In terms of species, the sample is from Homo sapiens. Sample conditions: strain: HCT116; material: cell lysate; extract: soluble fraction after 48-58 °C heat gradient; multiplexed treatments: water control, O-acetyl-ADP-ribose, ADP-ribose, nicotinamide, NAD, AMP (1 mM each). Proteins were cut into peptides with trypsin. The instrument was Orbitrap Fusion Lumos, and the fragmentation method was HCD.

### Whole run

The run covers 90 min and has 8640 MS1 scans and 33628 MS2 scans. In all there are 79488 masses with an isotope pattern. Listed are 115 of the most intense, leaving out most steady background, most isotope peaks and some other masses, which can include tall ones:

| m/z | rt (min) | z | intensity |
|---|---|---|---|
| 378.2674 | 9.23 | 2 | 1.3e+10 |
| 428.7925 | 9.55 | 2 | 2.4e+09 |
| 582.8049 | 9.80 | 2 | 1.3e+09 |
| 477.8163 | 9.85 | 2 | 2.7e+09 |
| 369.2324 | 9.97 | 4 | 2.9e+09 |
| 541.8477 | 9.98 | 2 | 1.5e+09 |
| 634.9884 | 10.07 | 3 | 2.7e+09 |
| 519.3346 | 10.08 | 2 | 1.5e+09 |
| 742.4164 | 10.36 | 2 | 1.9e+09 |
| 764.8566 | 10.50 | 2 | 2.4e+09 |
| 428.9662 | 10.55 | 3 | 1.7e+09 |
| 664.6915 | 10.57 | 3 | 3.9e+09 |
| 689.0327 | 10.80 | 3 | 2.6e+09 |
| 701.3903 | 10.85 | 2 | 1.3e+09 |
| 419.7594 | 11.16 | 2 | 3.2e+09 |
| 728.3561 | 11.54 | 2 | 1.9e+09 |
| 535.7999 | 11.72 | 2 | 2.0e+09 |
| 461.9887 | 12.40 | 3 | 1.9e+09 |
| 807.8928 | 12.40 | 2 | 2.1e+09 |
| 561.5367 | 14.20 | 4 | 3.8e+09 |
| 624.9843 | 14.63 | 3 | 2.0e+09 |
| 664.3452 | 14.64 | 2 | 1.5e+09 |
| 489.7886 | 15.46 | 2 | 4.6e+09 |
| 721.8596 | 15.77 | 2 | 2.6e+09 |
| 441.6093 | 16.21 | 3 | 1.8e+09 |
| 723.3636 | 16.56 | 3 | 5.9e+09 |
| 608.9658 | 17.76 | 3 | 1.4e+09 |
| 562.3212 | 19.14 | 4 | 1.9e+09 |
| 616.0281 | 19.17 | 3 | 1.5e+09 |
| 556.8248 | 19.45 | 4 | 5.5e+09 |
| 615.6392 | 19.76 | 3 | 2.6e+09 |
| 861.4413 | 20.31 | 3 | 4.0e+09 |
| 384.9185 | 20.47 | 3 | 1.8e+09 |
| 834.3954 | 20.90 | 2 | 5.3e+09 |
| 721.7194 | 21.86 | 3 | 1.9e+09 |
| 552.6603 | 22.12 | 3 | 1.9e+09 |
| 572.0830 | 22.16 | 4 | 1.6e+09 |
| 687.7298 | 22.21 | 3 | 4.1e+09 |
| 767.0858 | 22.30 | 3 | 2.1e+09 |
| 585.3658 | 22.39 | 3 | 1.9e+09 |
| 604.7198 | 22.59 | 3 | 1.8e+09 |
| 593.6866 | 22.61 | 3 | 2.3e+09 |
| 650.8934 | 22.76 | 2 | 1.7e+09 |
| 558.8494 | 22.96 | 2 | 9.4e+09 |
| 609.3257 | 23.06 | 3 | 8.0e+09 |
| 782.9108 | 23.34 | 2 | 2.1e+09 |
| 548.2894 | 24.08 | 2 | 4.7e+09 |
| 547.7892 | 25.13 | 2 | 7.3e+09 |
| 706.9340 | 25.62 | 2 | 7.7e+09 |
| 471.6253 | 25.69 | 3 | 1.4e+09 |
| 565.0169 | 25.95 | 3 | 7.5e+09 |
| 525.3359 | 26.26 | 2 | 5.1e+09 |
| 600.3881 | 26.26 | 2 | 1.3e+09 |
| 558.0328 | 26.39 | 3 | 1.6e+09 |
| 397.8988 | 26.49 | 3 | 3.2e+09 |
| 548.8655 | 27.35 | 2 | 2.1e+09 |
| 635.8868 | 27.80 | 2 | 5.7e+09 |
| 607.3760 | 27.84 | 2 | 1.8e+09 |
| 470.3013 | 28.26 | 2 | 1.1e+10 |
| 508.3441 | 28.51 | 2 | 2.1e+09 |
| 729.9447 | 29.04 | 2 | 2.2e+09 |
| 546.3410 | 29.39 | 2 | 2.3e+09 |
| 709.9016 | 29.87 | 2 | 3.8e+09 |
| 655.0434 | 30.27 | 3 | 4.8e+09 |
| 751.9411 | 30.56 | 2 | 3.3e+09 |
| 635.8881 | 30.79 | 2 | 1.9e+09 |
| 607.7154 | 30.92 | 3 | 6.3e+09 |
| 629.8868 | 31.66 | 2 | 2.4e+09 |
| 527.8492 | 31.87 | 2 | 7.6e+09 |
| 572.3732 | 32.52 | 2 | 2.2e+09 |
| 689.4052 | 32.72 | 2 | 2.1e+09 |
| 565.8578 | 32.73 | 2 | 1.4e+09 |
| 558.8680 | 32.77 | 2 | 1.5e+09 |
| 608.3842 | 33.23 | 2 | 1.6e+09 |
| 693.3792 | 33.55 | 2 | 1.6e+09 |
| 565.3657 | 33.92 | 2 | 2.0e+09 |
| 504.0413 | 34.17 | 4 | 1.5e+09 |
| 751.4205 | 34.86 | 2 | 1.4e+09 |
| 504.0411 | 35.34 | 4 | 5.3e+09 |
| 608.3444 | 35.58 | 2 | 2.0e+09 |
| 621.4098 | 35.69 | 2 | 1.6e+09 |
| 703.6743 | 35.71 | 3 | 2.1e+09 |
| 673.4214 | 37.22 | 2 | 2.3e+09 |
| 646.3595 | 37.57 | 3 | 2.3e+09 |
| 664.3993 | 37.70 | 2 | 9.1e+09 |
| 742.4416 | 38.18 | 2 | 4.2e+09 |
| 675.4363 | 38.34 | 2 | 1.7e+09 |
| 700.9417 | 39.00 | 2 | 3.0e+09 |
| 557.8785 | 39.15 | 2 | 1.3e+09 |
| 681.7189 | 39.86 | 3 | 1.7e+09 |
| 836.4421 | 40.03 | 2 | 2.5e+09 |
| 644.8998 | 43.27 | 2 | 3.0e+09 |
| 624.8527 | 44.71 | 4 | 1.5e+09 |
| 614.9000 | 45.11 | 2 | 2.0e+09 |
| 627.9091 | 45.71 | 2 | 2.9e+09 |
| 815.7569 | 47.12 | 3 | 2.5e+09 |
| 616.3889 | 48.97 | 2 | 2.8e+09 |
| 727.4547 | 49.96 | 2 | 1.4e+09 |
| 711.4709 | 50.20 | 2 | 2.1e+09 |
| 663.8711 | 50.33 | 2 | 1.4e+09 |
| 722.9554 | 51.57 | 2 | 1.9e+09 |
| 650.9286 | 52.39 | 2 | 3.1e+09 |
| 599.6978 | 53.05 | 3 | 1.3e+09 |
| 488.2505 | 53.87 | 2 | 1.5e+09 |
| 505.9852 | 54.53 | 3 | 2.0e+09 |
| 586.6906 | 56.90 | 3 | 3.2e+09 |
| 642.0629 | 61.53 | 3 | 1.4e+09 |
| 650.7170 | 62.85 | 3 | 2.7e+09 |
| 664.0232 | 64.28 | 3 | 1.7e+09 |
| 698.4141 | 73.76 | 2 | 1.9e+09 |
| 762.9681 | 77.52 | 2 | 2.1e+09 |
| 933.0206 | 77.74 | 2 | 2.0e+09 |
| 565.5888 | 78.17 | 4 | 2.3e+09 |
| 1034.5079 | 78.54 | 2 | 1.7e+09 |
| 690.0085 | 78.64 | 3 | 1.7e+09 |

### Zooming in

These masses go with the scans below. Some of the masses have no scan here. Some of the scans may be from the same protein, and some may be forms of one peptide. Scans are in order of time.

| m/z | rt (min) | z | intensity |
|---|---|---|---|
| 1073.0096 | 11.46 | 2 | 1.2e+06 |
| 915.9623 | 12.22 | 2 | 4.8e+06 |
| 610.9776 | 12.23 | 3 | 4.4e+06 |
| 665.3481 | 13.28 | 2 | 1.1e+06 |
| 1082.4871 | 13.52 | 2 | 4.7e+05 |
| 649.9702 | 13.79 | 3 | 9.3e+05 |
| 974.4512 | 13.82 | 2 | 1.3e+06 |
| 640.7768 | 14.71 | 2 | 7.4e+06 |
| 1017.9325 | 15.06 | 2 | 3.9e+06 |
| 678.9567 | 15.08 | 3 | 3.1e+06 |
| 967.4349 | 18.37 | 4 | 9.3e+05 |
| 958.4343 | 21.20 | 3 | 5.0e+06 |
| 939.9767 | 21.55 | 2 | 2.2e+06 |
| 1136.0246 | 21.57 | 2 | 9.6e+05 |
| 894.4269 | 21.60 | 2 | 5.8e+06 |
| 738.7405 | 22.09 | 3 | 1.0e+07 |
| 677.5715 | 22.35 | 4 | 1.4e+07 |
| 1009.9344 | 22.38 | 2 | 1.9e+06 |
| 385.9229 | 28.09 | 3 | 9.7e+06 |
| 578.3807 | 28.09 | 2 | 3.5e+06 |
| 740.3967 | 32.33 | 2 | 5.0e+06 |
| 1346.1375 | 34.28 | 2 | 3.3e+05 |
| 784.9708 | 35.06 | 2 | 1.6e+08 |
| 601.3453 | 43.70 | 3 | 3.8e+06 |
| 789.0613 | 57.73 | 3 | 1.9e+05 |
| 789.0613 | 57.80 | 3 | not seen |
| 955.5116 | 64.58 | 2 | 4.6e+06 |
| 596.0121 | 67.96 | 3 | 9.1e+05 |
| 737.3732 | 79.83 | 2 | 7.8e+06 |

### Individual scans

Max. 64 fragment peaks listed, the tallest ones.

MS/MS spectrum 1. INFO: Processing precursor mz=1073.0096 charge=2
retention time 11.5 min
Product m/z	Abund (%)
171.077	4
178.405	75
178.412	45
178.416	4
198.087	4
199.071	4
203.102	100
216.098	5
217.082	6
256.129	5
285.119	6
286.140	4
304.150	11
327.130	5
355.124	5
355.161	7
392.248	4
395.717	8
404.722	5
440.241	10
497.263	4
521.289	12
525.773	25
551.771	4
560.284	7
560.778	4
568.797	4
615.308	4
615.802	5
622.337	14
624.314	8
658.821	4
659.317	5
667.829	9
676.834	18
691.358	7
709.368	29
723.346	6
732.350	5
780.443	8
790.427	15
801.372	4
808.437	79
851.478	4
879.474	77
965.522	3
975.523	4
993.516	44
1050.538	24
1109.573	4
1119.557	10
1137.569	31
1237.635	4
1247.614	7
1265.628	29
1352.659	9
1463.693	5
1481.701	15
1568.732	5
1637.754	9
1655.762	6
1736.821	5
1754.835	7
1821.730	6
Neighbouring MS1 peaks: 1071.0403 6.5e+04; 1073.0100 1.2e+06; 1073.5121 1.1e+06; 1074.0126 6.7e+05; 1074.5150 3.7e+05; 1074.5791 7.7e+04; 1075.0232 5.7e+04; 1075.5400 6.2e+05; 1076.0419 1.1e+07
Ion assignments: 203.102 -> y2 +PS, 304.150 -> y3 +T, 392.248 -> b1 +[+304.2071]-S, 521.289 -> b2 +E, 622.337 -> b3 +T, 709.368 -> b4 +S, 808.437 -> b5 +V, 879.474 -> b6 +A, 993.516 -> b7 +N, 1050.538 -> b8 +G, 1137.569 -> b9 +S, 1265.628 -> b10 +Q, 1352.659 -> b11 +S, 1481.701 -> b12 +E, 1568.732 -> b13 +S, 1655.762 -> b14 +S, 1754.835 -> b15 +V, 286.140 -> y3-H2O, 691.358 -> b4-H2O, 790.427 -> b5-H2O, 1119.557 -> b9-H2O, 1247.614 -> b10-H2O, 1463.693 -> b12-H2O, 1637.754 -> b14-H2O, 1736.821 -> b15-H2O, 780.443 -> a5, 851.478 -> a6, 965.522 -> a7, 1109.573 -> a9, 1237.635 -> a10, 198.087 -> int SQ-H2O, 199.071 -> int SE-H2O, 216.098 -> int SQ, 217.082 -> int SE
Candidate: [+304.2071]-SETSVANGSQSESSVSTPS
Match probability: 0.99

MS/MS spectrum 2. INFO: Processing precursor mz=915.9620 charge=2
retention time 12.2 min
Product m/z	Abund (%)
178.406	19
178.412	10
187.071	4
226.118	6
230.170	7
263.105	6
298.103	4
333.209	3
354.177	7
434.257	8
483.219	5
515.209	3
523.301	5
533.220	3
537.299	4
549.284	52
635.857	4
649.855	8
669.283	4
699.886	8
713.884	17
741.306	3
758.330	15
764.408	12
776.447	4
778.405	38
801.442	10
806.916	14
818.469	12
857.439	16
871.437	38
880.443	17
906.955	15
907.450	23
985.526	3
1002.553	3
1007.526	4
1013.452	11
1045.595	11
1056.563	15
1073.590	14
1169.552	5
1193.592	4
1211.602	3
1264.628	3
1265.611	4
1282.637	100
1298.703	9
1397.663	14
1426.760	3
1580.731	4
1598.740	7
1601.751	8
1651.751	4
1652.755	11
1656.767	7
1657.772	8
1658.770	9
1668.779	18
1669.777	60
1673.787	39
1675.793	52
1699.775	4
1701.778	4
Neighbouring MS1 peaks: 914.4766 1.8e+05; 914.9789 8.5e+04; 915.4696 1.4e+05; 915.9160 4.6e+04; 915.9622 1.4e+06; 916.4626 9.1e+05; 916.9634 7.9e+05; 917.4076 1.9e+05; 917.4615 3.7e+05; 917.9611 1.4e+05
Ion assignments: 533.220 -> y5, 758.330 -> y7 +PQ, 1013.452 -> y10 +PSA, 1169.552 -> y11 +R, 1282.637 -> y12 +L, 1397.663 -> y13 +D, 434.257 -> b1 +[+304.2071]-E, 549.284 -> b2 +D, 818.469 -> b4 +LR, 1002.553 -> b6 +PS, 1073.590 -> b7 +A, 537.299 -> b7^2+, 1298.703 -> b9 +PQ, 649.855 -> b9^2+, 1426.760 -> b10 +Q, 713.884 -> b10^2+, 778.405 -> b11^2+ +E, 806.916 -> b12^2+ +G, 871.437 -> b13^2+ +E, 515.209 -> y5-H2O, 741.306 -> y7-NH3, 1264.628 -> y12-H2O, 1265.611 -> y12-NH3, 801.442 -> b4-NH3, 985.526 -> b6-NH3, 1056.563 -> b7-NH3, 1045.595 -> a7, 906.955 -> prec-H2O^2+, 907.450 -> prec-NH3^2+, 187.071 -> int EG, 226.118 -> int PQ, 354.177 -> int PQQ, 483.219 -> int PQQE, 669.283 -> int PQQEGE
Candidate: [+304.2071]-EDLRPSAPQQEGEA
Match probability: 0.99

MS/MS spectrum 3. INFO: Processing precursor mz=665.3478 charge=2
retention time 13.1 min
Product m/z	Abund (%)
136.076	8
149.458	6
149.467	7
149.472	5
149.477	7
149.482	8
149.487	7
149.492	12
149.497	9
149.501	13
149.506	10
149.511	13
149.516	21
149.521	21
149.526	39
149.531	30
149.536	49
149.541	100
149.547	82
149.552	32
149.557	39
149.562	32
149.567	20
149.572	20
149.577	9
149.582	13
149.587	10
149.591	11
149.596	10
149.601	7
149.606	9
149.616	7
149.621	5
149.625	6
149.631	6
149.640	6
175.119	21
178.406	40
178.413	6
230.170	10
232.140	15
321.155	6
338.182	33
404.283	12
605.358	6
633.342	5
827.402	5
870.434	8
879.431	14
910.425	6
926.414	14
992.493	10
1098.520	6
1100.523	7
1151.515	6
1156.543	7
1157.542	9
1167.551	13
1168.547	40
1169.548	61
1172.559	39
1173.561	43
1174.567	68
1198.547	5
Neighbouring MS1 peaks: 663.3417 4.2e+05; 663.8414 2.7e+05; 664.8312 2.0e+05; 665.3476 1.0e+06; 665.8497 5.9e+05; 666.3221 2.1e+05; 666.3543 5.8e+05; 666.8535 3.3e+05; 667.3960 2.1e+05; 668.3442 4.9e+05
Ion assignments: 175.119 -> y1 +R, 338.182 -> y2 +Y, 926.414 -> y7, 404.283 -> b1 +[+304.2071]-V, 605.358 -> b3 +SN, 879.431 -> b5 +C[+57.0215]N, 321.155 -> y2-NH3, 136.076 -> Y immonium
Candidate: [+304.2071]-VSNC[+57.0215]NLYR
Match probability: 0.90

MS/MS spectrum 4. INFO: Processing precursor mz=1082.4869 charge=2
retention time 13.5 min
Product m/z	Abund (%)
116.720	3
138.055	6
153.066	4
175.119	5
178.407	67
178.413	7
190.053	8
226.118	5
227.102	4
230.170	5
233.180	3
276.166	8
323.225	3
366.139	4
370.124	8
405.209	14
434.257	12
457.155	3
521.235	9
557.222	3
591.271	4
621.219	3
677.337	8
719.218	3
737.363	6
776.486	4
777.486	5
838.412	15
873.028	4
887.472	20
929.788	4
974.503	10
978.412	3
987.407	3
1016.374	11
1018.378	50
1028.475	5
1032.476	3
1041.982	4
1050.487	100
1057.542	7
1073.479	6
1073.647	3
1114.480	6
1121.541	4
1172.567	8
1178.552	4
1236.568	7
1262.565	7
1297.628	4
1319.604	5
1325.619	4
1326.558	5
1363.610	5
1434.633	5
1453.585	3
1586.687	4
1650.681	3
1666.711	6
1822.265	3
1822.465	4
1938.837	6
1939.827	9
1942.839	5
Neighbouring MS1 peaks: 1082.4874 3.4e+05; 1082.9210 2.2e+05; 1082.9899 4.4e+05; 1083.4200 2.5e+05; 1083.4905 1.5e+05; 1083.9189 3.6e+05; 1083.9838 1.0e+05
Ion assignments: 175.119 -> y1 +R, 276.166 -> y2 +T, 405.209 -> y3 +E, 591.271 -> y5 +AD, 1114.480 -> y9, 1326.558 -> y11 +PD, 434.257 -> b1 +[+304.2071]-E, 737.363 -> b4 +SSE, 838.412 -> b5 +T, 1050.487 -> b7 +PD, 1178.552 -> b8 +Q, 1325.619 -> b9 +F, 1262.565 -> y11-CH4SO, 1363.610 -> y12-CH4SO, 1666.711 -> y15-CH4SO, 1032.476 -> b7-H2O, 1297.628 -> a9, 1073.479 -> prec-H2O^2+
Candidate: [+304.2071]-ESSETPDQFM[+15.9949]TADETR
Match probability: 0.99

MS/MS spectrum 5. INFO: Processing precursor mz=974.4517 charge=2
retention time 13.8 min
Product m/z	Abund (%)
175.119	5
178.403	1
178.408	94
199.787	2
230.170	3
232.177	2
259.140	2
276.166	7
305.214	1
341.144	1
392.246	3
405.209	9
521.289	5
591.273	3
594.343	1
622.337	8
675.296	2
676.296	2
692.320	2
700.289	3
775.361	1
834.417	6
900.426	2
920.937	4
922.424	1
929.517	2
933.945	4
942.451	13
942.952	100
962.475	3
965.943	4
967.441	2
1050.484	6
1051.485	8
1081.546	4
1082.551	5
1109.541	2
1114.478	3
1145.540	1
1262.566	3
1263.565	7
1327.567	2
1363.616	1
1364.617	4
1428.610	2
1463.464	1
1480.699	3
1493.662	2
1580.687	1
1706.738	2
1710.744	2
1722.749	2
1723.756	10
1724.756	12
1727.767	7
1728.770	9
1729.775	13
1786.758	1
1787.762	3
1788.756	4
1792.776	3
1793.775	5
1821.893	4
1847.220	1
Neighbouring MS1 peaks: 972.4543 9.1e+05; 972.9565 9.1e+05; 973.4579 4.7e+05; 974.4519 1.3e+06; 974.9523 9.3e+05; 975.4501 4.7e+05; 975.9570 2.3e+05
Against scan 4, this peptide measures about 216.07 Da lighter. Shared peaks include scan 4's y1, y2, y3, y5 and y9. Moved by the same mass: that scan's b4 to 521.289 (b2 here), b5 to 622.337 (b3 here), b7 to 834.417 (b5 here), b8 to 962.475 (b6 here), b9 to 1109.541 (b7 here).
Ion assignments: 175.119 -> y1 +R, 276.166 -> y2 +T, 405.209 -> y3 +E, 591.273 -> y5 +AD, 692.320 -> y6 +T, 1114.478 -> y9 +QFM[+15.9949], 392.246 -> b1 +[+304.2071]-S, 521.289 -> b2 +E, 622.337 -> b3 +T, 834.417 -> b5 +PD, 962.475 -> b6 +Q, 1109.541 -> b7 +F, 259.140 -> y2-NH3, 675.296 -> y6-NH3, 775.361 -> y7-CH4SO, 922.424 -> y8-CH4SO, 1050.484 -> y9-CH4SO, 1262.566 -> y11-CH4SO, 1363.616 -> y12-CH4SO, 594.343 -> a3, 1081.546 -> a7, 942.451 -> prec-CH4SO^2+, 965.943 -> prec-NH3^2+, 305.214 -> whole tag, 1051.485 -> y9-CH4SO 13C, 1082.551 -> a7 13C
Candidate: [+304.2071]-SETPDQFM[+15.9949]TADETR
Match probability: 0.90

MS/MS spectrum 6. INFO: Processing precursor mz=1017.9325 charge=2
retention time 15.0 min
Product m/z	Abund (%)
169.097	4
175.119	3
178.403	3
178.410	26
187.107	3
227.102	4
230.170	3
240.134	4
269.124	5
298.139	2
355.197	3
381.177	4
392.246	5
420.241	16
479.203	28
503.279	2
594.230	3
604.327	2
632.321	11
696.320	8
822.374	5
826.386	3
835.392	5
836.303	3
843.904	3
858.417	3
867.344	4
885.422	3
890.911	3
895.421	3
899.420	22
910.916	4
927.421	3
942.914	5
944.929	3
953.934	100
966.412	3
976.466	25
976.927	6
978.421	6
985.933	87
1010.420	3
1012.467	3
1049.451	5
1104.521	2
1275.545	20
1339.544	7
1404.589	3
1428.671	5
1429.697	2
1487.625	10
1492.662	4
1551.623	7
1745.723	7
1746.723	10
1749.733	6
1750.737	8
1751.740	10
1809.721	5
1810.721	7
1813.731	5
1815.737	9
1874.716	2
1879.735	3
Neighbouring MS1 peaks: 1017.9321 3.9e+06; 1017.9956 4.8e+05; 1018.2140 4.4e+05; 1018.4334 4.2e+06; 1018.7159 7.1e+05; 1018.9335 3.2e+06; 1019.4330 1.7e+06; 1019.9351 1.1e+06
Ion assignments: 175.119 -> y1 +R, 479.203 -> y4 +SC[+57.0215]G, 594.230 -> y5 +D, 867.344 -> y7 +C[+57.0215]I, 966.412 -> y8 +V, 1339.544 -> y11 +PEM[+15.9949], 420.241 -> b1 +[+304.2071]-D, 696.320 -> b3 +M[+15.9949]E, 1049.451 -> y9-CH4SO, 1275.545 -> y11-CH4SO, 1404.589 -> y12-CH4SO, 1551.623 -> y13-CH4SO, 503.279 -> b2-CH4SO, 632.321 -> b3-CH4SO, 858.417 -> b5-CH4SO, 1104.521 -> b7-CH4SO, 1492.662 -> b10-CH4SO, 392.246 -> a1, 985.933 -> prec-CH4SO^2+
Candidate: [+304.2071]-DM[+15.9949]EPEM[+15.9949]VC[+57.0215]IDSC[+57.0215]GR
Match probability: 0.90

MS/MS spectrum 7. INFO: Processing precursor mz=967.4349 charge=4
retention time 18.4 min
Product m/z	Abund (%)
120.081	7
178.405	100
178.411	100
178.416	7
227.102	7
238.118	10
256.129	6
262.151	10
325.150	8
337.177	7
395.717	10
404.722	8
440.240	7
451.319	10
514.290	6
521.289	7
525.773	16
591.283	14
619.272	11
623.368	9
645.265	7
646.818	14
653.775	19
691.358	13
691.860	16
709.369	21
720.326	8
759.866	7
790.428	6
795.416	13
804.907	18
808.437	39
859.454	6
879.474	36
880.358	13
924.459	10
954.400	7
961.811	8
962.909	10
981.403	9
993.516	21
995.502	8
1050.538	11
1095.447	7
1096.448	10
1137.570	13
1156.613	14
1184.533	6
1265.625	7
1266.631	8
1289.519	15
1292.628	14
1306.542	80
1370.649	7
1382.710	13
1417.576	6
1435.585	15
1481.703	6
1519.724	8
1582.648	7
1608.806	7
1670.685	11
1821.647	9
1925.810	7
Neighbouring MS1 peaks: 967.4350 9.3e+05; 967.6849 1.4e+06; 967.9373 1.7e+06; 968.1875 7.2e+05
Compared with scan 1, the neutral mass is about 1721.71 Da heavier. Recurring here: scan 1's b4, b5, b6, b7, b8, b9, b10 and b12.
Ion assignments: 262.151 -> y2 +SR, 591.283 -> y5 +NSQ, 720.326 -> y6 +E, 880.358 -> y7 +C[+57.0215], 981.403 -> y8 +T, 1095.447 -> y9 +N, 1306.542 -> y11 +PN, 653.775 -> y11^2+, 1435.585 -> y12 +E, 1582.648 -> y13 +F, 962.909 -> y17^2+, 521.289 -> b2 +[+304.2071]-SE, 709.369 -> b4 +TS, 808.437 -> b5 +V, 879.474 -> b6 +A, 993.516 -> b7 +N, 1050.538 -> b8 +G, 1137.570 -> b9 +S, 1265.625 -> b10 +Q, 1481.703 -> b12 +SE, 1289.519 -> y11-NH3, 645.265 -> y11-NH3^2+, 1417.576 -> y12-H2O, 954.400 -> y17-NH3^2+, 691.358 -> b4-H2O, 790.428 -> b5-H2O, 227.102 -> int EP, 238.118 -> int PSA-H2O, 256.129 -> int PSA, 619.272 -> int PSASFE, 120.081 -> F immonium, 1266.631 -> b10 13C
Candidate: [+304.2071]-SETSVANGSQSESSVSTPSASFEPNNTC[+57.0215]ENSQSR
Match probability: 0.99

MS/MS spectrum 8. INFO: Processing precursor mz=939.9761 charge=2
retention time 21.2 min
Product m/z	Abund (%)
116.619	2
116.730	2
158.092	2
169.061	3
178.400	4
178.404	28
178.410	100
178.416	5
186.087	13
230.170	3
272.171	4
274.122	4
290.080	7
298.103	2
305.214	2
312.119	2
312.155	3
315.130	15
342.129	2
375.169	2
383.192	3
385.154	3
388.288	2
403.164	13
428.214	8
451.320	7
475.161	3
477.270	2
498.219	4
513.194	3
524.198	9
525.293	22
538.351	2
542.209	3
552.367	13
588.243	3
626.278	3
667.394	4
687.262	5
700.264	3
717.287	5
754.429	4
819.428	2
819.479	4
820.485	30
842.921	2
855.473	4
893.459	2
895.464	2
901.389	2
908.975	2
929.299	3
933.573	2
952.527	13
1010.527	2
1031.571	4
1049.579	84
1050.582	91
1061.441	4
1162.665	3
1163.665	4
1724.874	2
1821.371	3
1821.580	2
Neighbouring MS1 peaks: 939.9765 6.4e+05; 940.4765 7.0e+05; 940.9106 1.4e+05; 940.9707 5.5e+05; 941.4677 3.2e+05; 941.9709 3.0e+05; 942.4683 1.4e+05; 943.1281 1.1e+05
Ion assignments: 451.320 -> y1 +K[+304.2071], 552.367 -> y2 +T, 667.394 -> y3 +D, 754.429 -> y4 +S, 855.473 -> y5 +T, 952.527 -> y6 +P, 1049.579 -> y7 +P, 525.293 -> y7^2+, 1162.665 -> y8 +I, 186.087 -> b2 +NA, 315.130 -> b3 +E, 428.214 -> b4 +L, 588.243 -> b5 +C[+57.0215], 717.287 -> b6 +E, 1031.571 -> y7-H2O, 169.061 -> b2-NH3, 298.103 -> b3-NH3, 700.264 -> b6-NH3, 158.092 -> a2, 383.192 -> int PPTS, 385.154 -> int ELC[+57.0215]-H2O, 403.164 -> int ELC[+57.0215], 498.219 -> int PPTSD, 305.214 -> whole tag, 1050.582 -> y7 13C
Candidate: NAELC[+57.0215]EIPPTSDTK[+304.2071]
Match probability: 0.99

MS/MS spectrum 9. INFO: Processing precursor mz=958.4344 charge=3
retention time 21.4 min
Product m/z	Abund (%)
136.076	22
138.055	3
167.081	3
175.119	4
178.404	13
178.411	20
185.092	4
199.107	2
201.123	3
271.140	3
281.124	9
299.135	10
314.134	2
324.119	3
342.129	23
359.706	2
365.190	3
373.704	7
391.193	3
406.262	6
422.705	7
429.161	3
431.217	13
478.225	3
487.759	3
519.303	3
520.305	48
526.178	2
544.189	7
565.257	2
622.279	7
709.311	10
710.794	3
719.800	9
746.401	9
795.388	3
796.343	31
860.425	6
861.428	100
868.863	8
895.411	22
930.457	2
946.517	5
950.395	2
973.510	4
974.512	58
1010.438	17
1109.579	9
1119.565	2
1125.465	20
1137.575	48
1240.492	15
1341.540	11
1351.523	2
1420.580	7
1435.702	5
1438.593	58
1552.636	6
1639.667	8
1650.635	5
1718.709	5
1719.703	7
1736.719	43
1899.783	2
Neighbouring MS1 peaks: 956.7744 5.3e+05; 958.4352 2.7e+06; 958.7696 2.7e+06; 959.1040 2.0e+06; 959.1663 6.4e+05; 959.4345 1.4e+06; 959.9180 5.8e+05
Ion assignments: 175.119 -> y1 +R, 391.193 -> y3 +SE, 478.225 -> y4 +S, 565.257 -> y5 +S, 622.279 -> y6 +G, 709.311 -> y7 +S, 796.343 -> y8 +S, 895.411 -> y9 +V, 1010.438 -> y10 +D, 1125.465 -> y11 +D, 1240.492 -> y12 +D, 1341.540 -> y13 +T, 1438.593 -> y14 +P, 719.800 -> y14^2+, 1552.636 -> y15 +N, 1639.667 -> y16 +S, 1736.719 -> y17 +P, 868.863 -> y17^2+, 1899.783 -> y18 +Y, 950.395 -> y18^2+, 406.262 -> b1 +[+304.2071]-T, 520.305 -> b2 +N, 746.401 -> b4 +PE, 861.428 -> b5 +D, 974.512 -> b6 +I, 1137.575 -> b7 +Y, 1435.702 -> b10 +PSN, 1420.580 -> y14-H2O, 710.794 -> y14-H2O^2+, 1718.709 -> y17-H2O, 1719.703 -> y17-NH3, 1119.565 -> b7-H2O, 946.517 -> a6, 1109.579 -> a7, 167.081 -> int PS-H2O, 185.092 -> int PS, 199.107 -> int PT, 281.124 -> int PSN-H2O, 299.135 -> int PSN, 314.134 -> int PTD, 324.119 -> int PED-H2O, 342.129 -> int PED, 429.161 -> int PTDD, 544.189 -> int PTDDD, 136.076 -> Y immonium
Candidate: [+304.2071]-TNPEDIYPSNPTDDDVSSGSSSER
Match probability: 0.99

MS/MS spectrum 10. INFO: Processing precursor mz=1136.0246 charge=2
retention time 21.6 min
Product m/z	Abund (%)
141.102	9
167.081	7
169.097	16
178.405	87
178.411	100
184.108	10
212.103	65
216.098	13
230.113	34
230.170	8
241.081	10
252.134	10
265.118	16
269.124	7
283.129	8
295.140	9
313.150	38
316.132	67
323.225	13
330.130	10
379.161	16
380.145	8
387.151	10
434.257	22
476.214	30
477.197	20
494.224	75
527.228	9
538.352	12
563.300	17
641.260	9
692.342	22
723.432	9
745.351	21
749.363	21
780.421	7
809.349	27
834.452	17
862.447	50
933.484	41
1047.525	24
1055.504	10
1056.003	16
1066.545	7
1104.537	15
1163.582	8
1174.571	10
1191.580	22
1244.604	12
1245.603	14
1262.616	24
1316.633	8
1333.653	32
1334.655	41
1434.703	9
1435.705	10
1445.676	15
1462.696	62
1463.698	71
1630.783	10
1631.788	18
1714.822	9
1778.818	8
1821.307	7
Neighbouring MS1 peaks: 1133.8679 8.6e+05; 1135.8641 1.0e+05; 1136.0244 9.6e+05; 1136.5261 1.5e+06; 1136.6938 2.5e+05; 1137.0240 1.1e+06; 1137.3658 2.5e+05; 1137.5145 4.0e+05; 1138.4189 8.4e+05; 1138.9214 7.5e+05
Ion assignments: 283.129 -> y2 +TY, 494.224 -> y4 +PN, 641.260 -> y5 +M[+15.9949], 809.349 -> y7 +PA, 434.257 -> b1 +[+304.2071]-E, 563.300 -> b2 +E, 692.342 -> b3 +E, 749.363 -> b4 +G, 862.447 -> b5 +L, 933.484 -> b6 +A, 1047.525 -> b7 +N, 1191.580 -> b9 +GS, 1262.616 -> b10 +A, 1333.653 -> b11 +A, 1462.696 -> b12 +E, 1630.783 -> b14 +PA, 265.118 -> y2-H2O, 379.161 -> y3-H2O, 380.145 -> y3-NH3, 476.214 -> y4-H2O, 477.197 -> y4-NH3, 745.351 -> y7-CH4SO, 1244.604 -> b10-H2O, 1316.633 -> b11-NH3, 1445.676 -> b12-NH3, 834.452 -> a5, 1163.582 -> a9, 1434.703 -> a12, 141.102 -> int PA-CO, 169.097 -> int PA, 184.108 -> int PN-CO, 212.103 -> int PN, 216.098 -> int NT, 230.113 -> int SAA, 295.140 -> int PNT-H2O, 313.150 -> int PNT, 316.132 -> int PAM[+15.9949], 527.228 -> int PAM[+15.9949]PN, 1245.603 -> b10-H2O 13C, 1334.655 -> b11 13C, 1435.705 -> a12 13C, 1463.698 -> b12 13C, 1631.788 -> b14 13C
Candidate: [+304.2071]-EEEGLANGSAAEPAM[+15.9949]PNTY
Match probability: 0.99

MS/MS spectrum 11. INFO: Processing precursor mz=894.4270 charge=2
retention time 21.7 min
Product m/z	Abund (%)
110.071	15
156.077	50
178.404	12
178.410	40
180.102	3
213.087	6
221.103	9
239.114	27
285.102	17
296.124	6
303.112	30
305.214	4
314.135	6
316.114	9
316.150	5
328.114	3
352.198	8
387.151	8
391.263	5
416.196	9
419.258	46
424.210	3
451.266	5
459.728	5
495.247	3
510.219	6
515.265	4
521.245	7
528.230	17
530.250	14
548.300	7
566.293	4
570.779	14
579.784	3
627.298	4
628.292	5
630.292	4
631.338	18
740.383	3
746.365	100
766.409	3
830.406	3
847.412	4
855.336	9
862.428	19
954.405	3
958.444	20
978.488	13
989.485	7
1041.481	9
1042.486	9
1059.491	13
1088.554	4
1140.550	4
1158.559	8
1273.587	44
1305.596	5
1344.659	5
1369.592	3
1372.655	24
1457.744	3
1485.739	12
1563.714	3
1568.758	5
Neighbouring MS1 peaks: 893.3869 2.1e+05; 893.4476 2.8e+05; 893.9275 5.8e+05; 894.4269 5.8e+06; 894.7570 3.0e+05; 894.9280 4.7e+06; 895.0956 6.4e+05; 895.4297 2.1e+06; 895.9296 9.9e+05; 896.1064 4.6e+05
Ion assignments: 156.077 -> y1 +H, 303.112 -> y2 +M[+15.9949], 416.196 -> y3 +I, 515.265 -> y4 +V, 630.292 -> y5 +D, 830.406 -> y7 +TV, 1042.486 -> y9 +PD, 1369.592 -> y12 +PDD, 419.258 -> b1 +[+304.2071]-N, 631.338 -> b3 +PD, 746.365 -> b4 +D, 958.444 -> b6 +PD, 1059.491 -> b7 +T, 1158.559 -> b8 +V, 1273.587 -> b9 +D, 1372.655 -> b10 +V, 1485.739 -> b11 +I, 239.114 -> y2-CH4SO, 285.102 -> y2-H2O, 352.198 -> y3-CH4SO, 451.266 -> y4-CH4SO, 566.293 -> y5-CH4SO, 766.409 -> y7-CH4SO, 978.488 -> y9-CH4SO, 1305.596 -> y12-CH4SO, 1041.481 -> b7-H2O, 1140.550 -> b8-H2O, 391.263 -> a1, 1344.659 -> a10, 1457.744 -> a11, 862.428 -> prec-CH4SO^2+, 213.087 -> int PD, 296.124 -> int PDT-H2O, 314.135 -> int PDT, 316.150 -> int DTV, 328.114 -> int PDD, 528.230 -> int PDTVD, 627.298 -> int PDTVDV, 110.071 -> H immonium, 305.214 -> whole tag
Candidate: [+304.2071]-NPDDPDTVDVIM[+15.9949]H
Match probability: 0.99

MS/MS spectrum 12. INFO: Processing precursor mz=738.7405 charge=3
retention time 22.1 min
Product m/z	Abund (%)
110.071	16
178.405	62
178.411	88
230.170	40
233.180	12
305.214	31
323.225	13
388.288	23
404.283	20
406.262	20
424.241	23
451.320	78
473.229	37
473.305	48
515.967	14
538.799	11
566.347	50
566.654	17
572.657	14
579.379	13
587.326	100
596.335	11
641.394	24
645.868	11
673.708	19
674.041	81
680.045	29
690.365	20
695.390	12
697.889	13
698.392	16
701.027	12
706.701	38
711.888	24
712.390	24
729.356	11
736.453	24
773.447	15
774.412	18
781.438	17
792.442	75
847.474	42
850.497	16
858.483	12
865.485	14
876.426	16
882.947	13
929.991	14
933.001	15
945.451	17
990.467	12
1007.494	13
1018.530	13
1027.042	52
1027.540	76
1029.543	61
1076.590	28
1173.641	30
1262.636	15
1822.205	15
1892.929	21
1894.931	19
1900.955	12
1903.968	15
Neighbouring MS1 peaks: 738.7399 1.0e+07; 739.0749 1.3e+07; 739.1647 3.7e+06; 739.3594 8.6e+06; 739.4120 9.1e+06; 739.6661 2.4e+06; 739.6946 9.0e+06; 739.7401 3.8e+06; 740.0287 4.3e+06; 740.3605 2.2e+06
Ion assignments: 451.320 -> y1 +K[+304.2071], 566.347 -> y2 +D, 695.390 -> y3 +E, 792.442 -> y4 +P, 406.262 -> b1 +[+304.2071]-T, 729.356 -> b3 +YC[+57.0215], 876.426 -> b4 +F, 990.467 -> b5 +N, 711.888 -> b6^2+ +K[+304.2071], 305.214 -> whole tag, 712.390 -> b6^2+ 13C
Candidate: [+304.2071]-TYC[+57.0215]FNK[+304.2071]PEDK[+304.2071]
Match probability: 0.99

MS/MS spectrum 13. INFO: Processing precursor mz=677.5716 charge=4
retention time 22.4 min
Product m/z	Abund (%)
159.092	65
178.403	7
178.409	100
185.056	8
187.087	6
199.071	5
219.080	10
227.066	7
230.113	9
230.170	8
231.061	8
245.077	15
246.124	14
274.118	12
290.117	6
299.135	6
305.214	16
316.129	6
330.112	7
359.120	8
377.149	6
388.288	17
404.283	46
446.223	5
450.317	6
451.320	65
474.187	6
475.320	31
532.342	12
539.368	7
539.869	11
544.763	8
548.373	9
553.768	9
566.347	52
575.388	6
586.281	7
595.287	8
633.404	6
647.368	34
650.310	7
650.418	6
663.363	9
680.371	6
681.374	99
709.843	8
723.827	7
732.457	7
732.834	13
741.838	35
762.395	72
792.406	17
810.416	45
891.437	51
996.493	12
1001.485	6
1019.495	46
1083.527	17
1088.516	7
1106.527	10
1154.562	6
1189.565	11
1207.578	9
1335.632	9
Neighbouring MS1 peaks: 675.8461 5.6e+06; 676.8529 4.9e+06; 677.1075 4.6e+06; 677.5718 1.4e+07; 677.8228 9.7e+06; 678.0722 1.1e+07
Ion assignments: 451.320 -> y1 +K[+304.2071], 566.347 -> y2 +D, 681.374 -> y3 +D, 810.416 -> y4 +E, 996.493 -> y5 +W, 1083.527 -> y6 +S, 1154.562 -> y7 +A, 404.283 -> b1 +[+304.2071]-V, 475.320 -> b2 +A, 532.342 -> b3 +G, 647.368 -> b4 +D, 762.395 -> b5 +D, 891.437 -> b6 +E, 1019.495 -> b7 +Q, 1106.527 -> b8 +S, 1207.578 -> b9 +T, 1335.632 -> b10 +Q, 663.363 -> y3-H2O, 792.406 -> y4-H2O, 1001.485 -> b7-H2O, 1088.516 -> b8-H2O, 1189.565 -> b9-H2O, 219.080 -> int M[+15.9949]A, 227.066 -> int DE-H2O, 230.113 -> int TQ, 231.061 -> int DD, 245.077 -> int DE, 246.124 -> int SW-CO, 274.118 -> int SW, 290.117 -> int M[+15.9949]AA, 316.129 -> int WE, 359.120 -> int AGDD, 377.149 -> int TQM[+15.9949], 159.092 -> W immonium, 305.214 -> whole tag
Candidate: [+304.2071]-VAGDDEQSTQM[+15.9949]AASWEDDK[+304.2071]
Match probability: 0.99

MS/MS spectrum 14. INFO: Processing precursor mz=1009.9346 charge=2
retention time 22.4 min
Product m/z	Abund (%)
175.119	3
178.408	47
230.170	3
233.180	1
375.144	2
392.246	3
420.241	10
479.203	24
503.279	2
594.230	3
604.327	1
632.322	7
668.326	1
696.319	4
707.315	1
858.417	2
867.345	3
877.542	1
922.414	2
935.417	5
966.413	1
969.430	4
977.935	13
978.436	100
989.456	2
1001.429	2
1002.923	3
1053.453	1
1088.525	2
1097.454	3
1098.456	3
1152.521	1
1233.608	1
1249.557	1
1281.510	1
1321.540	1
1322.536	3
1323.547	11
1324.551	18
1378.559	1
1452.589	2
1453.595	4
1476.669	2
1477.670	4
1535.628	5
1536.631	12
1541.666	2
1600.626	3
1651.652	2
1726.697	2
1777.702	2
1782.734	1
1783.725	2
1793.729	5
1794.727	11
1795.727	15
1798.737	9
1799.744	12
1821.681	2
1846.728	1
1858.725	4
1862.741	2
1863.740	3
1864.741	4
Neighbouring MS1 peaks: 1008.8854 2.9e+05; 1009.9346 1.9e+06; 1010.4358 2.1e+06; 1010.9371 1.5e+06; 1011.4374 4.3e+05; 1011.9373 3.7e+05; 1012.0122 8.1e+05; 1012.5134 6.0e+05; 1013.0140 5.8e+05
Relative to scan 6, this peptide measures about 16.00 Da lighter. The peaks in common include scan 6's b1, b3, y1, y4, y5, y7 and y8. Shifted by that mass: that scan's y11 to 1323.547.
Ion assignments: 175.119 -> y1 +R, 479.203 -> y4 +SC[+57.0215]G, 594.230 -> y5 +D, 707.315 -> y6 +I, 867.345 -> y7 +C[+57.0215], 966.413 -> y8 +V, 1097.454 -> y9 +M, 1323.547 -> y11 +PE, 1452.589 -> y12 +E, 420.241 -> b1 +[+304.2071]-D, 696.319 -> b3 +M[+15.9949]E, 922.414 -> b5 +PE, 1053.453 -> b6 +M, 1152.521 -> b7 +V, 375.144 -> y3-NH3, 1535.628 -> y13-CH4SO, 503.279 -> b2-CH4SO, 632.322 -> b3-CH4SO, 858.417 -> b5-CH4SO, 989.456 -> b6-CH4SO, 1088.525 -> b7-CH4SO, 1476.669 -> b10-CH4SO, 392.246 -> a1, 668.326 -> a3, 977.935 -> prec-CH4SO^2+, 1001.429 -> prec-NH3^2+, 1098.456 -> y9 13C
Candidate: [+304.2071]-DM[+15.9949]EPEMVC[+57.0215]IDSC[+57.0215]GR
Match probability: 0.99

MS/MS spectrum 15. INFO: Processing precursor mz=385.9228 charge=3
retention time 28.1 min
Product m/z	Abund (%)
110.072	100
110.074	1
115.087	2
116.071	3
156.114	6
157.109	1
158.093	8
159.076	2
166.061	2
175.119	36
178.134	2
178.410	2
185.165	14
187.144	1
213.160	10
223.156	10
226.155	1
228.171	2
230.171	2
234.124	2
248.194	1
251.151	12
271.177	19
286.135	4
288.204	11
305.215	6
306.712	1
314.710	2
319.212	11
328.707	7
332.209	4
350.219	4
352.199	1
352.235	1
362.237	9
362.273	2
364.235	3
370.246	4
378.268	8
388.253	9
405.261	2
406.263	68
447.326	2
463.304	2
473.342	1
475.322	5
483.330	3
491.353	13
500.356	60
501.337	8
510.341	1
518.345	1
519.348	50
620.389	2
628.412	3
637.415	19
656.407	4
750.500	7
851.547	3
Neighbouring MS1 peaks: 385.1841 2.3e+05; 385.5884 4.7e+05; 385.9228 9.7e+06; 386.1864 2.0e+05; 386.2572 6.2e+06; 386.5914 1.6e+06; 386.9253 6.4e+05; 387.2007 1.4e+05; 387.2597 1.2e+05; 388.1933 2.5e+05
Ion assignments: 175.119 -> y1 +R, 288.204 -> y2 +L, 500.356 -> y4 +LV, 637.415 -> y5 +H, 319.212 -> y5^2+, 750.500 -> y6 +L, 406.263 -> b1 +[+304.2071]-T, 519.348 -> b2 +L, 656.407 -> b3 +H, 328.707 -> b3^2+, 157.109 -> y1-H2O, 158.093 -> y1-NH3, 271.177 -> y2-NH3, 370.246 -> y3-NH3, 483.330 -> y4-NH3, 620.389 -> y5-NH3, 501.337 -> b2-H2O, 378.268 -> a1, 491.353 -> a2, 628.412 -> a3, 185.165 -> int LV-CO, 213.160 -> int LV, 223.156 -> int LH-CO, 251.151 -> int LH, 350.219 -> int HLV, 364.235 -> int LHL, 463.304 -> int LHLV, 110.072 -> H immonium, 305.215 -> whole tag
Candidate: [+304.2071]-TLHLVLR
Match probability: 0.95

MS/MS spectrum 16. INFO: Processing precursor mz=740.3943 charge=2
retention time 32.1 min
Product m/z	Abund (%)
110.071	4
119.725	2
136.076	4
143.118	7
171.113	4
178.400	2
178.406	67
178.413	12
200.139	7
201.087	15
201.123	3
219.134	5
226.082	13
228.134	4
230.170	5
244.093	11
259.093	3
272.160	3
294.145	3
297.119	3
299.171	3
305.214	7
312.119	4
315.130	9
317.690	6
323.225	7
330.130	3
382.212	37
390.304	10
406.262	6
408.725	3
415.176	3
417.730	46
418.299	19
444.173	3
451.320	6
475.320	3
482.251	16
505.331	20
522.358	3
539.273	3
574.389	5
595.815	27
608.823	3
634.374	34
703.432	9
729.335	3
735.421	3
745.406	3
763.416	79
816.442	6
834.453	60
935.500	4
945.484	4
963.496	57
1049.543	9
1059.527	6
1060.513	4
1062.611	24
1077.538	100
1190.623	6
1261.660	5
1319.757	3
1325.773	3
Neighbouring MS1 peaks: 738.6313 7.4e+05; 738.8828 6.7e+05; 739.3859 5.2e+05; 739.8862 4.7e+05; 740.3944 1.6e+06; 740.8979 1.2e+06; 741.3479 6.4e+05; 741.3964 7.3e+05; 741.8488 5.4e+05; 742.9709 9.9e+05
Ion assignments: 219.134 -> y2 +VT, 406.262 -> b1 +[+304.2071]-T, 505.331 -> b2 +V, 634.374 -> b3 +E, 763.416 -> b4 +E, 834.453 -> b5 +A, 963.496 -> b6 +E, 1077.538 -> b7 +N, 1190.623 -> b8 +I, 1261.660 -> b9 +A, 201.123 -> y2-H2O, 272.160 -> y3-H2O, 745.406 -> b4-H2O, 816.442 -> b5-H2O, 945.484 -> b6-H2O, 1059.527 -> b7-H2O, 1060.513 -> b7-NH3, 735.421 -> a4, 935.500 -> a6, 1049.543 -> a7, 143.118 -> int AV-CO, 171.113 -> int AV, 200.139 -> int NI-CO, 201.087 -> int EA, 226.082 -> int EN-H2O, 228.134 -> int NI, 244.093 -> int EN, 259.093 -> int EE, 297.119 -> int AEN-H2O, 299.171 -> int NIA, 312.119 -> int EEA-H2O, 315.130 -> int AEN, 330.130 -> int EEA, 444.173 -> int EAEN, 305.214 -> whole tag
Candidate: [+304.2071]-TVEEAENIAVT
Match probability: 0.99

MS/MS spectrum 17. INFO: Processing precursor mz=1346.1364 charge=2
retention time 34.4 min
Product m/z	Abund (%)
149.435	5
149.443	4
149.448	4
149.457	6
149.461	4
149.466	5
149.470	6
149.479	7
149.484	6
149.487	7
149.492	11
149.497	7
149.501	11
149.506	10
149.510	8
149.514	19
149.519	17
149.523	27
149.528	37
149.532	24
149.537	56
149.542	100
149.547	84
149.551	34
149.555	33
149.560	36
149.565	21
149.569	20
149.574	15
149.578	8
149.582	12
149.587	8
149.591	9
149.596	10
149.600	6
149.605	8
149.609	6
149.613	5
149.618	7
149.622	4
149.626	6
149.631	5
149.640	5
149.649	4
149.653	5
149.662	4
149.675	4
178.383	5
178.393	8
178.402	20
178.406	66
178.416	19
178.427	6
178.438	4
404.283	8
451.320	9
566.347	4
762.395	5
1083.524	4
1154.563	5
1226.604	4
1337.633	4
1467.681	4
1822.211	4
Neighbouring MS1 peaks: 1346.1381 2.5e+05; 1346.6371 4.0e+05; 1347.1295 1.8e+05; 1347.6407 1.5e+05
Compared with scan 13, the neutral mass is about 16.00 Da lighter. Recurring here: that scan's b1, b5, y1, y2, y6 and y7.
Ion assignments: 451.320 -> y1 +K[+304.2071], 566.347 -> y2 +D, 1083.524 -> y6, 1154.563 -> y7 +A, 404.283 -> b1 +[+304.2071]-V, 762.395 -> b5, 1467.681 -> y10-NH3, 1337.633 -> prec-NH3^2+
Candidate: [+304.2071]-VAGDDEQSTQMAASWEDDK[+304.2071]
Match probability: 0.55

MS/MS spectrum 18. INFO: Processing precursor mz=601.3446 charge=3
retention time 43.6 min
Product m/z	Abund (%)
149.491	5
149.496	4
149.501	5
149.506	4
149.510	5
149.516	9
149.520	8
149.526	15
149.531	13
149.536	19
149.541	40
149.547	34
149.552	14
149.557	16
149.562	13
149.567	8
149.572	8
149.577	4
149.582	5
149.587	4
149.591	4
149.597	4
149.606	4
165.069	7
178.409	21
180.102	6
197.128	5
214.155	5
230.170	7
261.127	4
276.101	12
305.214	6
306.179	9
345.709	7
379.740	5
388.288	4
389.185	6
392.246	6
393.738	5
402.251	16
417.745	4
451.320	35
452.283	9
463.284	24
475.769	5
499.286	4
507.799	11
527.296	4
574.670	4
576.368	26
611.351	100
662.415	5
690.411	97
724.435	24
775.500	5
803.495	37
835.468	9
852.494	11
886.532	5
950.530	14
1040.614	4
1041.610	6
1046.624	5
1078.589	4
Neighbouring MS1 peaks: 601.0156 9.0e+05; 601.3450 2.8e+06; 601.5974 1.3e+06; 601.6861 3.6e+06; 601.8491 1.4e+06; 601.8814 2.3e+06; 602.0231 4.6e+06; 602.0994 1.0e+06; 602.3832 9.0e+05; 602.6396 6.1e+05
Ion assignments: 451.320 -> y1 +K[+304.2071], 611.351 -> y2 +C[+57.0215], 306.179 -> y2^2+, 724.435 -> y3 +I, 852.494 -> y4 +Q, 392.246 -> b1 +[+304.2071]-S, 463.284 -> b2 +A, 576.368 -> b3 +L, 690.411 -> b4 +N, 803.495 -> b5 +L, 950.530 -> b6 +M[+15.9949], 1078.589 -> b7 +Q, 835.468 -> y4-NH3, 886.532 -> b6-CH4SO, 662.415 -> a4, 775.500 -> a5, 261.127 -> int LM[+15.9949], 276.101 -> int M[+15.9949]Q, 389.185 -> int LM[+15.9949]Q, 305.214 -> whole tag
Candidate: [+304.2071]-SALNLM[+15.9949]QIC[+57.0215]K[+304.2071]
Match probability: 0.99

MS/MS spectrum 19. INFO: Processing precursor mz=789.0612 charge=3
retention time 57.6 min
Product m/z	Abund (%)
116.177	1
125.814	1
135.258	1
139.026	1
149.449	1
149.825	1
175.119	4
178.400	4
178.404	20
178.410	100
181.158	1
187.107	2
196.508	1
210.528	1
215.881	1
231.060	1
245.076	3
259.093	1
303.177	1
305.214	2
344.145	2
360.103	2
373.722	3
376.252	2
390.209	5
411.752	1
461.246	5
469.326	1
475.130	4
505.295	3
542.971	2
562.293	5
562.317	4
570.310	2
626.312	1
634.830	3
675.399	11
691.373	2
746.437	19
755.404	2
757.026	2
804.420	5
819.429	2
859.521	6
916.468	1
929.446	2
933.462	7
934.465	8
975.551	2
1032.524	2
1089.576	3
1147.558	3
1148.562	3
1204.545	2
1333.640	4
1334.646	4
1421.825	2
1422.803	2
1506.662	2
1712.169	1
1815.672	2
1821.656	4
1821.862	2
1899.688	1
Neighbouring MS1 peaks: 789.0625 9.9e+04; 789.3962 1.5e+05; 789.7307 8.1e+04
Ion assignments: 175.119 -> y1 +R, 303.177 -> y2 +Q, 390.209 -> y3 +S, 461.246 -> y4 +A, 562.293 -> y5 +T, 804.420 -> y7 +EL, 933.462 -> y8 +E, 1032.524 -> y9 +V, 1147.558 -> y10 +D, 1506.662 -> y13 +DDE, 376.252 -> b1 +[+304.2071]-A, 505.295 -> b2 +E, 562.317 -> b3 +G, 675.399 -> b4 +L, 746.437 -> b5 +A, 859.521 -> b6 +L, 1089.576 -> b8 +DD, 1333.640 -> b10 +ED, 344.145 -> int LDD, 360.103 -> int DDE, 475.130 -> int DDED, 305.214 -> whole tag, 934.465 -> y8 13C, 1148.562 -> y10 13C, 1334.646 -> b10 13C
Candidate: [+304.2071]-AEGLALDDEDVEELTASQR
Match probability: 0.99

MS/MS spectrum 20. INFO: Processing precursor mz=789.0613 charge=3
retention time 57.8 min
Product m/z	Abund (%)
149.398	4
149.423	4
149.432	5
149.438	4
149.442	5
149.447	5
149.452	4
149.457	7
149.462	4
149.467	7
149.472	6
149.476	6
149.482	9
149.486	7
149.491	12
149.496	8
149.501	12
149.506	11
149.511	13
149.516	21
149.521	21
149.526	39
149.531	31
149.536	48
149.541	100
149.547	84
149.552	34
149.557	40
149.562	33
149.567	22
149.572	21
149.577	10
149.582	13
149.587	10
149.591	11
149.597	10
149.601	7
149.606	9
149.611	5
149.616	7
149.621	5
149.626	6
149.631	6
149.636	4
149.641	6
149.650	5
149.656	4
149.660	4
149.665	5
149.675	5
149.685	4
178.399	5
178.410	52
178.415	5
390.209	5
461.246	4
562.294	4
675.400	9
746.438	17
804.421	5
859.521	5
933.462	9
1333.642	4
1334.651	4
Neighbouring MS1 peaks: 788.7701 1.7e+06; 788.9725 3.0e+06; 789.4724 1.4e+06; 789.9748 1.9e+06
The same precursor as scan 19 and at about the same time. The peaks in common include scan 19's b5, b6, b10, y3, y4, y5, y7 and y8.
Ion assignments: 390.209 -> y3 +SQR, 461.246 -> y4 +A, 562.294 -> y5 +T, 804.421 -> y7 +EL, 933.462 -> y8 +E, 675.400 -> b4, 746.438 -> b5 +A, 859.521 -> b6 +L, 1333.642 -> b10, 1334.651 -> b10 13C
Candidate: [+304.2071]-AEGLALDDEDVEELTASQR
Match probability: 0.90

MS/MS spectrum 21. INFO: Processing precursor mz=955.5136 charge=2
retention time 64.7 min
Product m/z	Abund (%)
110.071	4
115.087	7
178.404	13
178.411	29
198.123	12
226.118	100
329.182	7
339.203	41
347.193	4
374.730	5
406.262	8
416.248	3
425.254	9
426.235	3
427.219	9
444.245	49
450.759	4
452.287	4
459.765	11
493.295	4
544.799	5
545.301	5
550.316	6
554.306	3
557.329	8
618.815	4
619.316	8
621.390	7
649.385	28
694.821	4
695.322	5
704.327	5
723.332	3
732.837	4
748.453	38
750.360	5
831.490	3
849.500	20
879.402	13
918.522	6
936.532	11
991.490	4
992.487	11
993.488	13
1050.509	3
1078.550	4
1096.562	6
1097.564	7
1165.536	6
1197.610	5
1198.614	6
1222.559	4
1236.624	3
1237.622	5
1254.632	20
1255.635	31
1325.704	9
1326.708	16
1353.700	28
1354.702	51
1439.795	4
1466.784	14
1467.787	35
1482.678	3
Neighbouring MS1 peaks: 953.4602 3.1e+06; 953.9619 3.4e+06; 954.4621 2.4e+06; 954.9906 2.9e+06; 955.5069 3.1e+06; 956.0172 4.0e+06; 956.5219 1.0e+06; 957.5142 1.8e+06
Ion assignments: 347.193 -> y3 +QLS, 444.245 -> y4 +P, 557.329 -> y5 +L, 406.262 -> b1 +[+304.2071]-T, 493.295 -> b2 +S, 550.316 -> b3 +G, 649.385 -> b4 +V, 748.453 -> b5 +V, 849.500 -> b6 +T, 936.532 -> b7 +S, 1096.562 -> b8 +C[+57.0215], 1197.610 -> b9 +T, 1254.632 -> b10 +G, 1353.700 -> b11 +V, 1466.784 -> b12 +L, 329.182 -> y3-H2O, 426.235 -> y4-H2O, 427.219 -> y4-NH3, 831.490 -> b6-H2O, 918.522 -> b7-H2O, 1078.550 -> b8-H2O, 1236.624 -> b10-H2O, 621.390 -> a4, 1325.704 -> a11, 339.203 -> int LPQ, 452.287 -> int LPQL, 1097.564 -> b8 13C, 1198.614 -> b9 13C
Candidate: [+304.2071]-TSGVVTSC[+57.0215]TGVLPQLS
Match probability: 0.99

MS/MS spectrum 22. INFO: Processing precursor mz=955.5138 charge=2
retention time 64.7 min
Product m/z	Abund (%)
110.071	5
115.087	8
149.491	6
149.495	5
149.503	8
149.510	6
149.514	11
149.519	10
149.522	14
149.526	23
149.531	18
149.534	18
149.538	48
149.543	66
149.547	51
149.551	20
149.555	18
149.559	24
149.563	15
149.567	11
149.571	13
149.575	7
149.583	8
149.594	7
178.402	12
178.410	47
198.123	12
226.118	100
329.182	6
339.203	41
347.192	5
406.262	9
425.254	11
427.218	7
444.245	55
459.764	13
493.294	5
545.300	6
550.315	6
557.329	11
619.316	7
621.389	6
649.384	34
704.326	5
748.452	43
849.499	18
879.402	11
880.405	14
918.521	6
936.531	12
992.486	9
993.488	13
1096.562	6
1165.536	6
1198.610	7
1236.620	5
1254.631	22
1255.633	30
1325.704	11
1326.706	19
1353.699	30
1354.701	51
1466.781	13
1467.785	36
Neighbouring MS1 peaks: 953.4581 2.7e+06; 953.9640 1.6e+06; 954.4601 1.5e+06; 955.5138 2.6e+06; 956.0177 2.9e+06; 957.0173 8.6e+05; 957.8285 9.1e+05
Same precursor as scan 21 and at about the same time. The peaks in common include scan 21's b7, b8, b10, b11, b12, y3, y4 and y5.
Ion assignments: 347.192 -> y3 +QLS, 444.245 -> y4 +P, 557.329 -> y5 +L, 406.262 -> b1 +[+304.2071]-T, 493.294 -> b2 +S, 550.315 -> b3 +G, 649.384 -> b4 +V, 748.452 -> b5 +V, 849.499 -> b6 +T, 936.531 -> b7 +S, 1096.562 -> b8 +C[+57.0215], 1254.631 -> b10 +TG, 1353.699 -> b11 +V, 1466.781 -> b12 +L, 329.182 -> y3-H2O, 427.218 -> y4-NH3, 918.521 -> b7-H2O, 1236.620 -> b10-H2O, 621.389 -> a4, 1325.704 -> a11, 339.203 -> int LPQ, 1255.633 -> b10 13C
Candidate: [+304.2071]-TSGVVTSC[+57.0215]TGVLPQLS
Match probability: 0.99

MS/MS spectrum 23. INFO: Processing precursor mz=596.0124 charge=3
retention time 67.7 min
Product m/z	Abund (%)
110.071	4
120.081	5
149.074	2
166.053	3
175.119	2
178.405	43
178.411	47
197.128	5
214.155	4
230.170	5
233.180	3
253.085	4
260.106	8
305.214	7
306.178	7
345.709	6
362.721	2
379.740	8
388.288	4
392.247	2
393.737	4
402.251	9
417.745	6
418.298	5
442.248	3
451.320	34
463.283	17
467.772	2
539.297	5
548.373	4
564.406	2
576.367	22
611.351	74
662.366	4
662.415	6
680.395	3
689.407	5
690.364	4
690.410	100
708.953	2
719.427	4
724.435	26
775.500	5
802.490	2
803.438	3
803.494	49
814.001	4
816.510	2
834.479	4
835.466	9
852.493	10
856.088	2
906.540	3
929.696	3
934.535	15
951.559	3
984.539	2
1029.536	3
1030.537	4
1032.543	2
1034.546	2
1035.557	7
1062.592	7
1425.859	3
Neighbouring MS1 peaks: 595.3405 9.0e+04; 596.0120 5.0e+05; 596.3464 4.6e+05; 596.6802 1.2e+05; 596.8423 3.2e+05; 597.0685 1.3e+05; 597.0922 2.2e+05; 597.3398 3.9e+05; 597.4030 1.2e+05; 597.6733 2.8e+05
Relative to scan 18, the neutral mass is about 16.00 Da lighter. Recurring here: scan 18's b3, b4, b5, y1, y2, y2^2+, y3 and y4. Shifted by that mass: that scan's b6 to 934.535, b7 to 1062.592.
Ion assignments: 451.320 -> y1 +K[+304.2071], 611.351 -> y2 +C[+57.0215], 306.178 -> y2^2+, 724.435 -> y3 +I, 362.721 -> y3^2+, 852.493 -> y4 +Q, 392.247 -> b1 +[+304.2071]-S, 463.283 -> b2 +A, 576.367 -> b3 +L, 690.410 -> b4 +N, 803.494 -> b5 +L, 934.535 -> b6 +M, 1062.592 -> b7 +Q, 834.479 -> y4-H2O, 835.466 -> y4-NH3, 548.373 -> a3, 662.415 -> a4, 775.500 -> a5, 906.540 -> a6, 260.106 -> int MQ, 305.214 -> whole tag
Candidate: [+304.2071]-SALNLMQIC[+57.0215]K[+304.2071]
Match probability: 0.99

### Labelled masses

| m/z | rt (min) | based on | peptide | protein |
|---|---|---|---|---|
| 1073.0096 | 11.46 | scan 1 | [+304.2071]-SETSVANGSQSESSVSTPS | UBXN4 |
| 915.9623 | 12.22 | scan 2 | [+304.2071]-EDLRPSAPQQEGEA | SNCG |
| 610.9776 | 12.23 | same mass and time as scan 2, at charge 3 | [+304.2071]-EDLRPSAPQQEGEA | SNCG |
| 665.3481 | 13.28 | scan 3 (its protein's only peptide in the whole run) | [+304.2071]-VSNC[+57.0215]NLYR | DICER1 (rests on one peptide) |
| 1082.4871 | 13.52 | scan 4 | [+304.2071]-ESSETPDQFM[+15.9949]TADETR | CD44 |
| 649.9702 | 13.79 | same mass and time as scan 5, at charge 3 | [+304.2071]-SETPDQFM[+15.9949]TADETR | CD44 |
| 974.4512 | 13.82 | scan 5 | [+304.2071]-SETPDQFM[+15.9949]TADETR | CD44 |
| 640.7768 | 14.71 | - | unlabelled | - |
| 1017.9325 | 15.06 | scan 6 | [+304.2071]-DM[+15.9949]EPEM[+15.9949]VC[+57.0215]IDSC[+57.0215]GR | EXOSC3 |
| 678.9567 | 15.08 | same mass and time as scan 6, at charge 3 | [+304.2071]-DM[+15.9949]EPEM[+15.9949]VC[+57.0215]IDSC[+57.0215]GR | EXOSC3 |
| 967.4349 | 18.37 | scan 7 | [+304.2071]-SETSVANGSQSESSVSTPSASFEPNNTC[+57.0215]ENSQSR | UBXN4 |
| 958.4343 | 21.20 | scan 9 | [+304.2071]-TNPEDIYPSNPTDDDVSSGSSSER | CD44 |
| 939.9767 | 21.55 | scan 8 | NAELC[+57.0215]EIPPTSDTK[+304.2071] | UBXN4 |
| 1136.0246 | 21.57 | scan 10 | [+304.2071]-EEEGLANGSAAEPAM[+15.9949]PNTY | MCM2 |
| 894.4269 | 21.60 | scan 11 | [+304.2071]-NPDDPDTVDVIM[+15.9949]H | FLG2, a contaminant |
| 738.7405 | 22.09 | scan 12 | [+304.2071]-TYC[+57.0215]FNK[+304.2071]PEDK[+304.2071] | RPS27A |
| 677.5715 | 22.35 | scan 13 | [+304.2071]-VAGDDEQSTQM[+15.9949]AASWEDDK[+304.2071] | UBXN4 |
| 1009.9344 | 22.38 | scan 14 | [+304.2071]-DM[+15.9949]EPEMVC[+57.0215]IDSC[+57.0215]GR | EXOSC3 |
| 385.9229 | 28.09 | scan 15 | [+304.2071]-TLHLVLR | RPS27A (or a close relative) |
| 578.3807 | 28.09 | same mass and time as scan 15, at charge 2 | [+304.2071]-TLHLVLR | RPS27A (or a close relative) |
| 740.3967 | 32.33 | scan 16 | [+304.2071]-TVEEAENIAVT | SNCG |
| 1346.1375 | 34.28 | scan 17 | [+304.2071]-VAGDDEQSTQMAASWEDDK[+304.2071] (uncertain) | UBXN4, if the peptide is right |
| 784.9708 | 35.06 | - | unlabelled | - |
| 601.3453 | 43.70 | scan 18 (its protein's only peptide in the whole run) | [+304.2071]-SALNLM[+15.9949]QIC[+57.0215]K[+304.2071] | RPP30 (rests on one peptide) |
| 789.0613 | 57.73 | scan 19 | [+304.2071]-AEGLALDDEDVEELTASQR | MCM2 |
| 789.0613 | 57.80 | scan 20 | [+304.2071]-AEGLALDDEDVEELTASQR | MCM2 |
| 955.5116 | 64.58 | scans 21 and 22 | [+304.2071]-TSGVVTSC[+57.0215]TGVLPQLS | MCM2 |
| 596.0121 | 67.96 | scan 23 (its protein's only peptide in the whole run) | [+304.2071]-SALNLMQIC[+57.0215]K[+304.2071] | RPP30 (rests on one peptide) |
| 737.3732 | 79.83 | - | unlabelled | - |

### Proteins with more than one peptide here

- Scans 1, 7, 8 and 13: 4 peptides of UBX domain-containing protein 4 (UBXN4, Q92575). These scans cover residues 26-44 and 117-164 of its 508 residues. Scan 17 may belong here too.
- Scans 2 and 16: 2 peptides of Gamma-synuclein (SNCG, O76070). These scans cover residues 81-91 and 98-111 of its 127 residues.
- Scans 4, 5 and 9: 3 peptides of CD44 antigen (CD44, P16070). These scans cover residues 163-186 and 716-731 of its 742 residues.
- Scans 10, 19, 20, 21 and 22: 3 peptides of DNA replication licensing factor MCM2 (MCM2, P49736). These scans cover residues 92-110, 308-323 and 692-710 of its 904 residues.
- Scans 12 and 15: 2 peptides of Ubiquitin-ribosomal protein eS31 fusion protein (RPS27A, P62979). These scans cover residues 66-72 and 147-156 of its 156 residues. 1 of the peptides could also come from a close relative.